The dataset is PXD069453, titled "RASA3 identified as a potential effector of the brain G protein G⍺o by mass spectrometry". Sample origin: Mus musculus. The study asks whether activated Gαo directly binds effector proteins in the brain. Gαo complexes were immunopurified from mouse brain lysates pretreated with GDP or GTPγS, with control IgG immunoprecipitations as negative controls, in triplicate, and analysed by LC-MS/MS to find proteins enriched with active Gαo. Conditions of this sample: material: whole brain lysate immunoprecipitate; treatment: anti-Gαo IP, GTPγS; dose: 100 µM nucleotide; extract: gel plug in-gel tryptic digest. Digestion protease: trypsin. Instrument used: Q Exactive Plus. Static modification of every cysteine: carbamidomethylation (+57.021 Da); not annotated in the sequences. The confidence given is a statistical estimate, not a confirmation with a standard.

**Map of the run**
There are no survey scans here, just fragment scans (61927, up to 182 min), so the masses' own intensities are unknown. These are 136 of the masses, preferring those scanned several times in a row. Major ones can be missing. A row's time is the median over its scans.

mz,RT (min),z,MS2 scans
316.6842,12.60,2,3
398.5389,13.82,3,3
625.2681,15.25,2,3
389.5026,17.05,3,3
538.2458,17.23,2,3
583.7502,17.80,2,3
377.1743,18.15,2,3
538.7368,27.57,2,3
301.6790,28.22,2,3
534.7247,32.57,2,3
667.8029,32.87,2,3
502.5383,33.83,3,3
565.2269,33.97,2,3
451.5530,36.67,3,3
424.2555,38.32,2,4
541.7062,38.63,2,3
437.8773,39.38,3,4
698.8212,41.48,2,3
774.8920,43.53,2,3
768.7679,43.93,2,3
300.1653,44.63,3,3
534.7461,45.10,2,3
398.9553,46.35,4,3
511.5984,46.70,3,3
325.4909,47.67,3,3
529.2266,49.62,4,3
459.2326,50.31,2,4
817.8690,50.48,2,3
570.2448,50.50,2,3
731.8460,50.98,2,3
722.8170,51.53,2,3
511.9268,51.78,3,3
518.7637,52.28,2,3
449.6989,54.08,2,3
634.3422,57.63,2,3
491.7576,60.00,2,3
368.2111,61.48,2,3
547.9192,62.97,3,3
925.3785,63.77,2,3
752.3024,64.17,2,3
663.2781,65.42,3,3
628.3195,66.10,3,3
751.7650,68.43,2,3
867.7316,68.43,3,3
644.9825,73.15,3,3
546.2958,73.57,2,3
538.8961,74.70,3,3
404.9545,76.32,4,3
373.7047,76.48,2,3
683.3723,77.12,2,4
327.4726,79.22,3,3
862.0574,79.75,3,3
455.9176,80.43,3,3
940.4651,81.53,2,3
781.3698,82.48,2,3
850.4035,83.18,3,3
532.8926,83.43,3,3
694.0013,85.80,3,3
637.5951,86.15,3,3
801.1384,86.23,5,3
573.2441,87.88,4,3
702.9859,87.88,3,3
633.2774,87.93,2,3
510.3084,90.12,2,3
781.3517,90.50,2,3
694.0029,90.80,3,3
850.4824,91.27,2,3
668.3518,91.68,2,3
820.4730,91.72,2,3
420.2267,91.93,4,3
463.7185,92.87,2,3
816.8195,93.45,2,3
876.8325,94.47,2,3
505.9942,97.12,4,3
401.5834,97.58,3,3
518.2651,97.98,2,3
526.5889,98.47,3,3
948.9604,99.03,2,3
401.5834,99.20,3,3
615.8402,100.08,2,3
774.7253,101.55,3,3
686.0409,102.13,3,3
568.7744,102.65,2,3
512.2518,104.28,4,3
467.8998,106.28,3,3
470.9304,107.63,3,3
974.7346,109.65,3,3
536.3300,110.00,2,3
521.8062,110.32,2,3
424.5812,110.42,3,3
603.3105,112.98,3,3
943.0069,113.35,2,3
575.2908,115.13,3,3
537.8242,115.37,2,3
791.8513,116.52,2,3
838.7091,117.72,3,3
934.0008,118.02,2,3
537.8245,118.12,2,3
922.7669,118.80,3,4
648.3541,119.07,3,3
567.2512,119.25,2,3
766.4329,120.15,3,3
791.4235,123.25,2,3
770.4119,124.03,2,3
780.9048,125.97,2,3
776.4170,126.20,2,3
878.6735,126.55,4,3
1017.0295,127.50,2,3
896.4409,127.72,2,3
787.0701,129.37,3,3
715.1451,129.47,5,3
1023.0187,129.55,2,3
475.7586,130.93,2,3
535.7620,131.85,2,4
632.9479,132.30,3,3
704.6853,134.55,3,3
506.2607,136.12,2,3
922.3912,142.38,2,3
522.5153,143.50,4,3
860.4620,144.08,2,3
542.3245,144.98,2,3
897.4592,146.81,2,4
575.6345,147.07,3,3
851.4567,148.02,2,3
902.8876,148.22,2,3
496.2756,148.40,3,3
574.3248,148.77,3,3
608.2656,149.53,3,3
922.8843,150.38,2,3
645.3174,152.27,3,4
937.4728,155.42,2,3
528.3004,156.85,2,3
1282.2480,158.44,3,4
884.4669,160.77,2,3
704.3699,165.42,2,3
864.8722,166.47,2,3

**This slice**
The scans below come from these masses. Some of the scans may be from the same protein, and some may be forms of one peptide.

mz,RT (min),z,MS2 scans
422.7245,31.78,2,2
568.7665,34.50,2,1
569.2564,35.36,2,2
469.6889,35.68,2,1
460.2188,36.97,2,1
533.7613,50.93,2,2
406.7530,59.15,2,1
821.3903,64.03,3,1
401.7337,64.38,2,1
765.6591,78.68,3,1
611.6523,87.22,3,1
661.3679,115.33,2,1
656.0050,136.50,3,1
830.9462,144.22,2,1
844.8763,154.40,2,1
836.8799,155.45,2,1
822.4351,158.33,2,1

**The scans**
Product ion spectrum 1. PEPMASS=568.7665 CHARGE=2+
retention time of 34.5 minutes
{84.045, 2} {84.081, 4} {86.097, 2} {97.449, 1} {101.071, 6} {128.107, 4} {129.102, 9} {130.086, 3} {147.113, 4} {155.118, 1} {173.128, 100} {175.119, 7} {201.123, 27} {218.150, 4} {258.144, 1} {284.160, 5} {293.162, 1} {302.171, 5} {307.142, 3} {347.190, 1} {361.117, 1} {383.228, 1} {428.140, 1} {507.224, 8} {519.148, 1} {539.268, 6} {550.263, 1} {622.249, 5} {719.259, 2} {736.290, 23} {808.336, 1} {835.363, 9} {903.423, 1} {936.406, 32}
Candidates, best first: {"TVTVNDCEAK": 0.99}
Source protein: Sodium- and chloride-dependent GABA transporter 3 (Slc6a11, P31650)
Annotated peaks:
84.045	immonium E-H2O
84.081	immonium K-NH3
129.102	y1-H2O
130.086	y1-NH3
147.113	y1
173.128	a2
201.123	b2
218.150	y2
284.160	b3-H2O
302.171	b3
347.190	y3
361.117	CEA internal
383.228	b4-H2O
507.224	y4
519.148	NDCE internal
622.249	y5
719.259	y6-NH3
736.290	y6
835.363	y7
936.406	y8

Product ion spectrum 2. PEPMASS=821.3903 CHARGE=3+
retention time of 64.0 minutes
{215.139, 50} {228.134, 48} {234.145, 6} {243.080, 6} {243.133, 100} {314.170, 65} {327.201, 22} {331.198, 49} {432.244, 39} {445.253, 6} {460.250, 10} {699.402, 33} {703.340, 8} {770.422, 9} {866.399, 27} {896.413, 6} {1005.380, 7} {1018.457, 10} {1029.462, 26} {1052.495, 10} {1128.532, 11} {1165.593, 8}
Candidates, best first: {"LEAIEDDSGRETDSSSAPAVTPSK": 0.90}
Source protein: Ubiquitin carboxyl-terminal hydrolase 14 (Usp14, Q9JMA1)
Annotated peaks:
215.139	a2
234.145	y2
243.133	b2
314.170	b3
331.198	y3
432.244	y4
699.402	y7
896.413	y18++
1018.457	y20++

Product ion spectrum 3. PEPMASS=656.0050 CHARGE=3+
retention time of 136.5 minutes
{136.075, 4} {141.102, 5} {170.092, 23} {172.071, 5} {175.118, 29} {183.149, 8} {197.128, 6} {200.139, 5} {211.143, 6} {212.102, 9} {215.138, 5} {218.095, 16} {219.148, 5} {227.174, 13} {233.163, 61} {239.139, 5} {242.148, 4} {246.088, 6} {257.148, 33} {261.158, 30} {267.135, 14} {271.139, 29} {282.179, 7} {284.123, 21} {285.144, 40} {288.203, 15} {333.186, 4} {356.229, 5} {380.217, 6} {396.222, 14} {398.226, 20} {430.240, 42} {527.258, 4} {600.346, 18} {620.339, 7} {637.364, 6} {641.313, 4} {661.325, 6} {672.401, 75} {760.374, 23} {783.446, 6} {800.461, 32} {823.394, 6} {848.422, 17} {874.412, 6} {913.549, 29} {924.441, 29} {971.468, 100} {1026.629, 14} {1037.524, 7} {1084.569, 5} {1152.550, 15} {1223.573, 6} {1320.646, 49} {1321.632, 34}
Candidates, best first: {"NMPLANLQIPNCGLPSAR": 0.99}
Source protein: BDNF/NT-3 growth factors receptor (Ntrk2, P15209)
Annotated peaks:
175.118	y1
218.095	a2
246.088	b2
282.179	PLA internal
333.186	y3
396.222	PLAN internal
430.240	y4
527.258	b5
600.346	y6
637.364	PLANLQ internal
641.313	b6
760.374	y7
874.412	y8
971.468	y9
1084.569	y10

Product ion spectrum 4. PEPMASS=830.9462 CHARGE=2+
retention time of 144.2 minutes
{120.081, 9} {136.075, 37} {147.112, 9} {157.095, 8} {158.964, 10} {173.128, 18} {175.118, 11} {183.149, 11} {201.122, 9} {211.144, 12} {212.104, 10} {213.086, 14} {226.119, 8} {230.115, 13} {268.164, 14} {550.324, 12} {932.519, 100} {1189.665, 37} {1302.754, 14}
Candidates, best first: {"QTELGSLPVADVLYR": 0.90}
Source protein: HECT domain E3 ubiquitin protein ligase 4 (Hectd4, E9Q2E4)
Annotated peaks:
136.075	immonium Y
173.128	SL-CO internal
175.118	y1
183.149	LP-CO internal
201.122	SL internal
211.144	LP internal
212.104	b2-H2O
213.086	b2-NH3
230.115	b2
268.164	PVA internal
550.324	y4
932.519	y8
1189.665	y11
1302.754	y12

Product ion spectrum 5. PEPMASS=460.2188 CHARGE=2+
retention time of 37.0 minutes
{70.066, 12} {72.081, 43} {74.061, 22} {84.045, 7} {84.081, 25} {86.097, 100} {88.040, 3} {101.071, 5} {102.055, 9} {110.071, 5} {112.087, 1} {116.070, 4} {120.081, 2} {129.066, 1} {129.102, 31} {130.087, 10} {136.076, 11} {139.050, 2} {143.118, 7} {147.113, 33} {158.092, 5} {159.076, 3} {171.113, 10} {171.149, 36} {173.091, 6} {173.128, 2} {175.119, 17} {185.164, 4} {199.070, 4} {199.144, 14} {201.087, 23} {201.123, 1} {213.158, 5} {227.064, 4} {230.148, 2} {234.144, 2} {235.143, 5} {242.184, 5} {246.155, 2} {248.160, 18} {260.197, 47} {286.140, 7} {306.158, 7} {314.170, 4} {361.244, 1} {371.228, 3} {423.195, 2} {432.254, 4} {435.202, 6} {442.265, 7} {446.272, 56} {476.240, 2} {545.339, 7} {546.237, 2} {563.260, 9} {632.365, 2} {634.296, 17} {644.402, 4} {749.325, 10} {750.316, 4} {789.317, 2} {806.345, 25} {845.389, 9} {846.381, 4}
Candidates, best first: {"LGDAQEMR": 0.99}
Source protein: Synaptic vesicle membrane protein VAT-1 homolog-like (Vat1l, Q80TB8)
Annotated peaks:
84.045	immonium E-H2O
86.097	immonium L/I
88.040	immonium D
101.071	immonium Q
102.055	immonium E
112.087	immonium R-NH3
143.118	a2
158.092	y1-NH3
171.113	b2
175.119	y1
286.140	b3
306.158	y2
435.202	y3
546.237	y4-NH3
563.260	y4
634.296	y5
749.325	y6
789.317	y7-NH3
806.345	y7

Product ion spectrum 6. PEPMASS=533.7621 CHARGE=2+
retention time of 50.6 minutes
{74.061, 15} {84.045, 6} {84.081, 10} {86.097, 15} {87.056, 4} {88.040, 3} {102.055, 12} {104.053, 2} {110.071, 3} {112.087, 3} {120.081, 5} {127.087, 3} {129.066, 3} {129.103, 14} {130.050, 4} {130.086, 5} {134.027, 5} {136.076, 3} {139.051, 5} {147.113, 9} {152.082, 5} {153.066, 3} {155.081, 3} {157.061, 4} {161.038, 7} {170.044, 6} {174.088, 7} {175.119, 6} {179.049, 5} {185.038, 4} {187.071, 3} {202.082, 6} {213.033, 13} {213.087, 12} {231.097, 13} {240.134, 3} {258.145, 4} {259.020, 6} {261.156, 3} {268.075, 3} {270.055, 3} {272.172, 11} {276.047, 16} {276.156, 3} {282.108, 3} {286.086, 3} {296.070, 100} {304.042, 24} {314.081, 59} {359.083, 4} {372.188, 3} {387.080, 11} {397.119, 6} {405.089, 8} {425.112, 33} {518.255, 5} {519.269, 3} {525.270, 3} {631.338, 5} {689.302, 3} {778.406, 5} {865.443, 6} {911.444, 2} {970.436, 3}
Candidates, best first: {"NSSFLEQNK": 0.90}
Source protein: Microtubule-associated protein (Map4, E9PZ43)
Annotated peaks:
84.045	immonium E-H2O
84.081	immonium K-NH3
86.097	immonium L/I
87.056	a1
102.055	immonium E
120.081	immonium F
129.103	y1-H2O
130.086	y1-NH3
147.113	y1
174.088	a2
202.082	b2
261.156	y2
372.188	y3-NH3
518.255	y4
631.338	y5
778.406	y6
865.443	y7

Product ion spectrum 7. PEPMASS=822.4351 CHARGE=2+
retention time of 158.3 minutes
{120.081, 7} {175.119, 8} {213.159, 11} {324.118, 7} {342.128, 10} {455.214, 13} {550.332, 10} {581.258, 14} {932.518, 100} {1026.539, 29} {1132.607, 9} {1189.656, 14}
Relative to scan 4, this peptide measures about 17.02 Da lighter. Shared peaks include that scan's y1, y4, y8 and y11.
Candidates, best first: {"[Gln->pyro-Glu]-QTELGSLPVADVLYR": 0.90}
Source protein: HECT domain E3 ubiquitin protein ligase 4 (Hectd4, E9Q2E4)
Annotated peaks:
175.119	y1
213.159	VL internal
324.118	b3-H2O
342.128	b3
455.214	b4
550.332	y4
581.258	b6-H2O
932.518	y8
1189.656	y11

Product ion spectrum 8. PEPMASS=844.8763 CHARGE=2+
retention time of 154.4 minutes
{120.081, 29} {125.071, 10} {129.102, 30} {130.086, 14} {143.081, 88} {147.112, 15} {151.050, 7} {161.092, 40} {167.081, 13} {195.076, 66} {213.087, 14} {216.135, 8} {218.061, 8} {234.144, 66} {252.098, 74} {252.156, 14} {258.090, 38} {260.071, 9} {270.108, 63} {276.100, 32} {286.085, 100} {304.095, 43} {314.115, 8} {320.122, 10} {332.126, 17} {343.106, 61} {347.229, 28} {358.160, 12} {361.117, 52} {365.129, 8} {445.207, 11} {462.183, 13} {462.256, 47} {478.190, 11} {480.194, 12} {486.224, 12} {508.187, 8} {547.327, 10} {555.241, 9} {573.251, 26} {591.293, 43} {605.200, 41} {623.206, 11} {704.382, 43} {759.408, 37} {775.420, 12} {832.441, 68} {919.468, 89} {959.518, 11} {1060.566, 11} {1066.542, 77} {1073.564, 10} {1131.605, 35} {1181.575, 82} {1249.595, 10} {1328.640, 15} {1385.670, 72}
Candidates, best first: {"[Acetyl]-TCGFDFSGALEDISK": 0.85}
Source protein: Aspartate aminotransferase, mitochondrial (Got2, P05202)
Annotated peaks:
120.081	immonium F
129.102	y1-H2O
130.086	y1-NH3
147.112	y1
216.135	y2-H2O
218.061	CG internal
234.144	y2
276.100	a2
286.085	b2-H2O
304.095	b2
320.122	GFD internal
343.106	b3-H2O
347.229	y3
358.160	LED internal
361.117	b3
365.129	CGF internal
462.256	y4
480.194	a4
508.187	b4
591.293	y5
605.200	b5-H2O
623.206	b5
704.382	y6
775.420	y7
832.441	y8
919.468	y9
1066.542	y10
1181.575	y11
1328.640	y12
1385.670	y13

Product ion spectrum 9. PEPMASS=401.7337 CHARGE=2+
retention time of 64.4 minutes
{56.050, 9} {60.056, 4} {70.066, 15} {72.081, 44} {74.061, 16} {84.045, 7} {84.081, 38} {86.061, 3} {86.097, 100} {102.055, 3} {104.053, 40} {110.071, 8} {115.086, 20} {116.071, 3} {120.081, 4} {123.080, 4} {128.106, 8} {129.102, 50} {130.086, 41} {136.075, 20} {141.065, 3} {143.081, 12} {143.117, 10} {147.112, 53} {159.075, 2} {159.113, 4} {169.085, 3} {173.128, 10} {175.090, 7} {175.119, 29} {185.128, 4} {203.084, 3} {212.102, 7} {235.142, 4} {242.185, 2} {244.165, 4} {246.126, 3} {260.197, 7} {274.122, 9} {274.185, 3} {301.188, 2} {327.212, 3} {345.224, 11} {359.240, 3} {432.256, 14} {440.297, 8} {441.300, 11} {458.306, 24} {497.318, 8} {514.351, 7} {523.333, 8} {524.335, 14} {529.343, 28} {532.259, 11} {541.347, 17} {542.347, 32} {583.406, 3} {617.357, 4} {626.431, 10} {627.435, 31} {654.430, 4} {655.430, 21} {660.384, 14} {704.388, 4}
Candidates, best first: {"MAAALAVR": 0.98}
Source protein: Proteasome subunit beta type-6 (Psmb6, Q60692)
Annotated peaks:
72.081	immonium V
86.097	immonium L/I
104.053	immonium M
175.090	a2
175.119	y1
203.084	b2
246.126	a3
274.122	b3
274.185	y2
327.212	y3-H2O
345.224	y3
440.297	y4-H2O
458.306	y4
529.343	y5

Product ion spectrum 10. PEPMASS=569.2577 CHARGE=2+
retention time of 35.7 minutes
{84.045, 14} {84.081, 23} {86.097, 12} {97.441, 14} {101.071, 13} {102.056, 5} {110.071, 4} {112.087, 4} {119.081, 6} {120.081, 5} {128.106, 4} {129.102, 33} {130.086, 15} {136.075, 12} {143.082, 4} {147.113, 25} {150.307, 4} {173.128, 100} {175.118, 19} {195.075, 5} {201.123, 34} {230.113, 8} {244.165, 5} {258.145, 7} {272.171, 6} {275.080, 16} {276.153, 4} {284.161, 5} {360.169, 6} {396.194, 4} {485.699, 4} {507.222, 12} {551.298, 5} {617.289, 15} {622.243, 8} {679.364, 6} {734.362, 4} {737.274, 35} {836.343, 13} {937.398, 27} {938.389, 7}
Against scan 1, this peptide measures about 0.98 Da heavier. Shared peaks include scan 1's b2, y1, y4 and y5. Shifted by that mass: that scan's y6 to 737.274, y7 to 836.343, y8 to 937.398.
Candidates, best first: {"TVTVN[Deamidated]DCEAK": 0.95}
Source protein: Sodium- and chloride-dependent GABA transporter 3 (Slc6a11, P31650)
Annotated peaks:
84.045	immonium E-H2O
84.081	immonium K-NH3
102.056	immonium E
129.102	y1-H2O
130.086	y1-NH3
147.113	y1
173.128	a2
201.123	b2
284.161	b3-H2O
507.222	y4
622.243	y5
737.274	y6
836.343	y7
937.398	y8

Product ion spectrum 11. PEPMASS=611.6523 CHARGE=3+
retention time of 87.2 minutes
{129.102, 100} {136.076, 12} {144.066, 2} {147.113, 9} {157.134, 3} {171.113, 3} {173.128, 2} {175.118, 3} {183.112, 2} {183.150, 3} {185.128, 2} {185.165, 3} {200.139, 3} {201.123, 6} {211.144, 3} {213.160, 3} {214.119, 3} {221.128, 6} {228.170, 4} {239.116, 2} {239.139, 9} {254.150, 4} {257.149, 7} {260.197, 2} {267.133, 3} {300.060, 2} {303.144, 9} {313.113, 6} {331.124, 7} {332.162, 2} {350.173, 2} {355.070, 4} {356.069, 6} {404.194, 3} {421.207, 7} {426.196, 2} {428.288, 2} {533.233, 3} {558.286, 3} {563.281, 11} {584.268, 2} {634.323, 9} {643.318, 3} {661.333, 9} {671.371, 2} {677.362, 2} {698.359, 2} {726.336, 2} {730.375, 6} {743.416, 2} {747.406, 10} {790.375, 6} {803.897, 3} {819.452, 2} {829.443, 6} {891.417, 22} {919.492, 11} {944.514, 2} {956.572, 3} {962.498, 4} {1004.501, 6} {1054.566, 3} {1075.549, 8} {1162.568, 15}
Candidates, best first: {"VKGDGTISAITEKETHF": 0.99}
Source protein: Sodium- and chloride-dependent GABA transporter 3 (Slc6a11, P31650)
Annotated peaks:
211.144	b2-NH3
228.170	b2
303.144	y2
331.124	GDGT internal
404.194	y3
533.233	y4
558.286	b6
643.318	y5-H2O
661.333	y5
671.371	b7
790.375	y6
829.443	b9
891.417	y7
1004.501	y8
1075.549	y9
1162.568	y10

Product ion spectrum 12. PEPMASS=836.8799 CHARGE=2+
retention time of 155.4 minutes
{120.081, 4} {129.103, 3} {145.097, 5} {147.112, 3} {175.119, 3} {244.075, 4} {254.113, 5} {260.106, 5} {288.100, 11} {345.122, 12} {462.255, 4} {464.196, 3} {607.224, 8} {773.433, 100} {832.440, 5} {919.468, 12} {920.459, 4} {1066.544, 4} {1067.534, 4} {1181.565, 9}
Against scan 8, the neutral mass is about 15.99 Da lighter. Recurring here: that scan's y1, y4, y8, y9, y10 and y11. Shifted by that mass: scan 8's b2 to 288.100, b3 to 345.122, b5 to 607.224.
Candidates, best first: {"[Delta:H(2)C(2)]-TCGFDFSGALEDISK": 0.90}
Source protein: Aspartate aminotransferase, mitochondrial (Got2, P05202)
Annotated peaks:
120.081	immonium F
129.103	y1-H2O
147.112	y1
260.106	a2
288.100	b2
345.122	b3
462.255	y4
607.224	b5
832.440	y8
919.468	y9
1066.544	y10
1181.565	y11

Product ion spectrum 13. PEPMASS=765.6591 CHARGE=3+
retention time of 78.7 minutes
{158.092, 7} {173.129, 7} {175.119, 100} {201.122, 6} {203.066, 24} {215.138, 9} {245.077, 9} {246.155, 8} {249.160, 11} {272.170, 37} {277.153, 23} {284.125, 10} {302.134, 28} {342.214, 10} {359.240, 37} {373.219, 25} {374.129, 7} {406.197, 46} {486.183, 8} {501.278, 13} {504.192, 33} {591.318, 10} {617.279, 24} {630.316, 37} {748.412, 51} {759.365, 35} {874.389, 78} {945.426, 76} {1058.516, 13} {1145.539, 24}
Candidates, best first: {"SDVSDIGSDNCSLADEEQTPR": 0.99}
Source protein: Brefeldin A-inhibited guanine nucleotide-exchange protein 3 (Arfgef3, Q3UGY8)
Annotated peaks:
158.092	y1-NH3
173.129	SL-CO internal
175.119	y1
201.122	SL internal
203.066	b2
245.077	DE internal
272.170	y2
284.125	b3-H2O
302.134	b3
373.219	y3
374.129	GSDN internal
486.183	b5-H2O
501.278	y4
504.192	b5
617.279	b6
630.316	y5
759.365	y6
874.389	y7
945.426	y8
1058.516	y9
1145.539	y10

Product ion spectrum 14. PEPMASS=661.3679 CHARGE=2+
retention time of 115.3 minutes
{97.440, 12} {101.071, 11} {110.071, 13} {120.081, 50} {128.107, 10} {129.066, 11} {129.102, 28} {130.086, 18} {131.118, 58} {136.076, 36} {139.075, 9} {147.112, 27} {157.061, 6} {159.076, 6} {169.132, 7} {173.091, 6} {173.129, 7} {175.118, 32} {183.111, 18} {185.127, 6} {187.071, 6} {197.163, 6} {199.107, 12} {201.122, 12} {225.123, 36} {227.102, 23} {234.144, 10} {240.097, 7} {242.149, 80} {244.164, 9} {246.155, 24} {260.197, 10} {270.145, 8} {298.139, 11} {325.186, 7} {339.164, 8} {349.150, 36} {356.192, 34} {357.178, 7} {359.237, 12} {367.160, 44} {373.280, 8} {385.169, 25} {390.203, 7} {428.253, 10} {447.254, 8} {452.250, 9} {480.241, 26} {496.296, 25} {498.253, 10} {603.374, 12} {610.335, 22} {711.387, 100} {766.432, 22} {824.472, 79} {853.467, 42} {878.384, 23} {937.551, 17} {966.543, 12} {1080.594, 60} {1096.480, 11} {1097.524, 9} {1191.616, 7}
Candidates, best first: {"LQNLSYTEILK": 0.90}
Annotated peaks:
101.071	immonium Q
129.102	y1-H2O
130.086	y1-NH3
136.076	immonium Y
147.112	y1
225.123	b2-NH3
242.149	b2
260.197	y2
339.164	b3-NH3
356.192	b3
373.280	y3
452.250	b4-NH3
603.374	y5
766.432	y6
853.467	y7
966.543	y8
1080.594	y9
1191.616	y10-NH3

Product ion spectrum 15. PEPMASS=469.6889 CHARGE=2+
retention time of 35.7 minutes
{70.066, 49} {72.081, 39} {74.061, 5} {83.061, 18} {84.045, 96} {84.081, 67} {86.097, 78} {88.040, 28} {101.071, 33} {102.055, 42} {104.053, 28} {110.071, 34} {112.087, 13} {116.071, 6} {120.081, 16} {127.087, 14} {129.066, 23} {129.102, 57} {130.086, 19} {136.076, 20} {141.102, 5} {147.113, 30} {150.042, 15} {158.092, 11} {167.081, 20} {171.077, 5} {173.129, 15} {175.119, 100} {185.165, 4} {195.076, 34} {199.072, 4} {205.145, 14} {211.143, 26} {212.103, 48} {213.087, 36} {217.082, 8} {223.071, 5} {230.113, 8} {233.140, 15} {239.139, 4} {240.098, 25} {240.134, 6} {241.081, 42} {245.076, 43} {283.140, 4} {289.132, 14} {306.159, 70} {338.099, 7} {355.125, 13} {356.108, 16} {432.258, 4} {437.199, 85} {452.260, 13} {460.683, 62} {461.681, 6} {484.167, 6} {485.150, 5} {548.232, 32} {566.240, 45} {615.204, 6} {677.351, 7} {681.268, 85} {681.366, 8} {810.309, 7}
Candidates, best first: {"QEDEMMR": 0.99}
Source protein: Actin-related protein 2/3 complex subunit 3 (Arpc3, Q9JM76)
Annotated peaks:
84.045	immonium E-H2O
88.040	immonium D
101.071	a1
102.055	immonium E
104.053	immonium M
112.087	immonium R-NH3
158.092	y1-NH3
175.119	y1
217.082	ED-CO internal
230.113	a2
240.098	b2-H2O
241.081	b2-NH3
245.076	ED internal
289.132	y2-NH3
306.159	y2
355.125	b3-H2O
356.108	b3-NH3
437.199	y3
460.683	precursor-H2O++
484.167	b4-H2O
485.150	b4-NH3
548.232	y4-H2O
566.240	y4
615.204	b5-H2O
681.268	y5
810.309	y6

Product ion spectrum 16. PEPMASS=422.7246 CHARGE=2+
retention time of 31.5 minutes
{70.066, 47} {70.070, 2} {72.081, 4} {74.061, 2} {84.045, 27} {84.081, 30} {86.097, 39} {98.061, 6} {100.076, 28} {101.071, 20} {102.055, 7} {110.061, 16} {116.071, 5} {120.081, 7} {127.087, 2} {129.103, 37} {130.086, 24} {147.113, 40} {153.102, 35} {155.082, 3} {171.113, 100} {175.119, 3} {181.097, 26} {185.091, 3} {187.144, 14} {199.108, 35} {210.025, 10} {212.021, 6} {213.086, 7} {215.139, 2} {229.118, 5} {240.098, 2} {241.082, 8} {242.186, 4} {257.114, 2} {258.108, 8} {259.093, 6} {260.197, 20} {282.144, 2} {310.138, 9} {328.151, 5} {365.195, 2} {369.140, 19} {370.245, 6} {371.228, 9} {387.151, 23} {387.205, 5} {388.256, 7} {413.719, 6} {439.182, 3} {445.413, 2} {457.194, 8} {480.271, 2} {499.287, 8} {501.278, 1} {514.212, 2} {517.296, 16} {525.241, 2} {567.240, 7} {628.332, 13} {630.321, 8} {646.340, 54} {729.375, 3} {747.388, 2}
Candidates, best first: {"EETPGALK": 0.95}
Source protein: Rab3 GTPase-activating protein non-catalytic subunit (Rab3gap2, Q8BMG7)
Annotated peaks:
70.066	immonium P
74.061	immonium T
84.045	immonium E-H2O
84.081	immonium K-NH3
86.097	immonium L/I
102.055	a1
129.103	y1-H2O
130.086	y1-NH3
147.113	y1
241.082	b2-H2O
242.186	y2-H2O
259.093	b2
260.197	y2
310.138	ETP-H2O internal
328.151	ETP internal
370.245	y4-H2O
371.228	y4-NH3
388.256	y4
413.719	precursor-H2O++
439.182	b4-H2O
457.194	b4
514.212	b5
567.240	b6-H2O

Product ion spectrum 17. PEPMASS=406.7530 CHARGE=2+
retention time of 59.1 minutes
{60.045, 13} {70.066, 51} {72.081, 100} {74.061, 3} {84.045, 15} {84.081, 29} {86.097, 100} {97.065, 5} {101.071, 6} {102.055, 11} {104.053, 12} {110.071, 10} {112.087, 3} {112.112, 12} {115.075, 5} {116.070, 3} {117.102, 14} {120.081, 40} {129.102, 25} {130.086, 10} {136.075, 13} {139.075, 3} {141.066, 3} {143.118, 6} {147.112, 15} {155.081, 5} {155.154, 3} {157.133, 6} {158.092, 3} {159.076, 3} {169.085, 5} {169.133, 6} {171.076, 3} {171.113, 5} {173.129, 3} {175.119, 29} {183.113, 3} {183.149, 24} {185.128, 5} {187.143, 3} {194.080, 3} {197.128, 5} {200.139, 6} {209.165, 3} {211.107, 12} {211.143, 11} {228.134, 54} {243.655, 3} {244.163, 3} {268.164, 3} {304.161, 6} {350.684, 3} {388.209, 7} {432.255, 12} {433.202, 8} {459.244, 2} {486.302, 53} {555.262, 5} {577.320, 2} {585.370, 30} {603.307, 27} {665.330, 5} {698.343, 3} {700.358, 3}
Candidates, best first: {"VQVPLTR": 0.75}
Source protein: Semaphorin-4A (Sema4a, Q62178), if the peptide is right
Annotated peaks:
70.066	immonium P
72.081	immonium V
74.061	immonium T
84.045	immonium Q-NH3
86.097	immonium L/I
101.071	immonium Q
112.087	immonium R-NH3
158.092	y1-NH3
169.133	VP-CO internal
175.119	y1
183.149	PL-CO internal
197.128	VP internal
200.139	a2
211.107	b2-NH3
211.143	PL internal
228.134	b2
243.655	y4++
486.302	y4
585.370	y5

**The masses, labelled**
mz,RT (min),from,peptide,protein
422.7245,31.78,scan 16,EETPGALK,Rab3gap2
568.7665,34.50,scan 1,TVTVNDCEAK,Slc6a11
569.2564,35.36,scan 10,TVTVN[Deamidated]DCEAK,Slc6a11
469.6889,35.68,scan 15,QEDEMMR,Arpc3
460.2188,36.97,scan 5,LGDAQEMR,Vat1l
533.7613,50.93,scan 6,NSSFLEQNK,Map4
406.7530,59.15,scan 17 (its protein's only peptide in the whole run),VQVPLTR (uncertain),"Sema4a, if the peptide is right (rests on one peptide)"
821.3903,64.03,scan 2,LEAIEDDSGRETDSSSAPAVTPSK,Usp14
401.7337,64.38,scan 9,MAAALAVR,Psmb6
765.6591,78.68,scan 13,SDVSDIGSDNCSLADEEQTPR,Arfgef3
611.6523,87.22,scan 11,VKGDGTISAITEKETHF,Slc6a11
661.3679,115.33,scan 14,LQNLSYTEILK,-
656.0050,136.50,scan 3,NMPLANLQIPNCGLPSAR,Ntrk2
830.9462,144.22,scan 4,QTELGSLPVADVLYR,Hectd4
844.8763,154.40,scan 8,[Acetyl]-TCGFDFSGALEDISK,Got2
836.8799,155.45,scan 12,[Delta:H(2)C(2)]-TCGFDFSGALEDISK,Got2
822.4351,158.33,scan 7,[Gln->pyro-Glu]-QTELGSLPVADVLYR,Hectd4

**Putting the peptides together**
- Scans 1, 10 and 11: 2 peptides of Sodium- and chloride-dependent GABA transporter 3 (Slc6a11, P31650). These scans cover residues 601-627 of its 627 residues.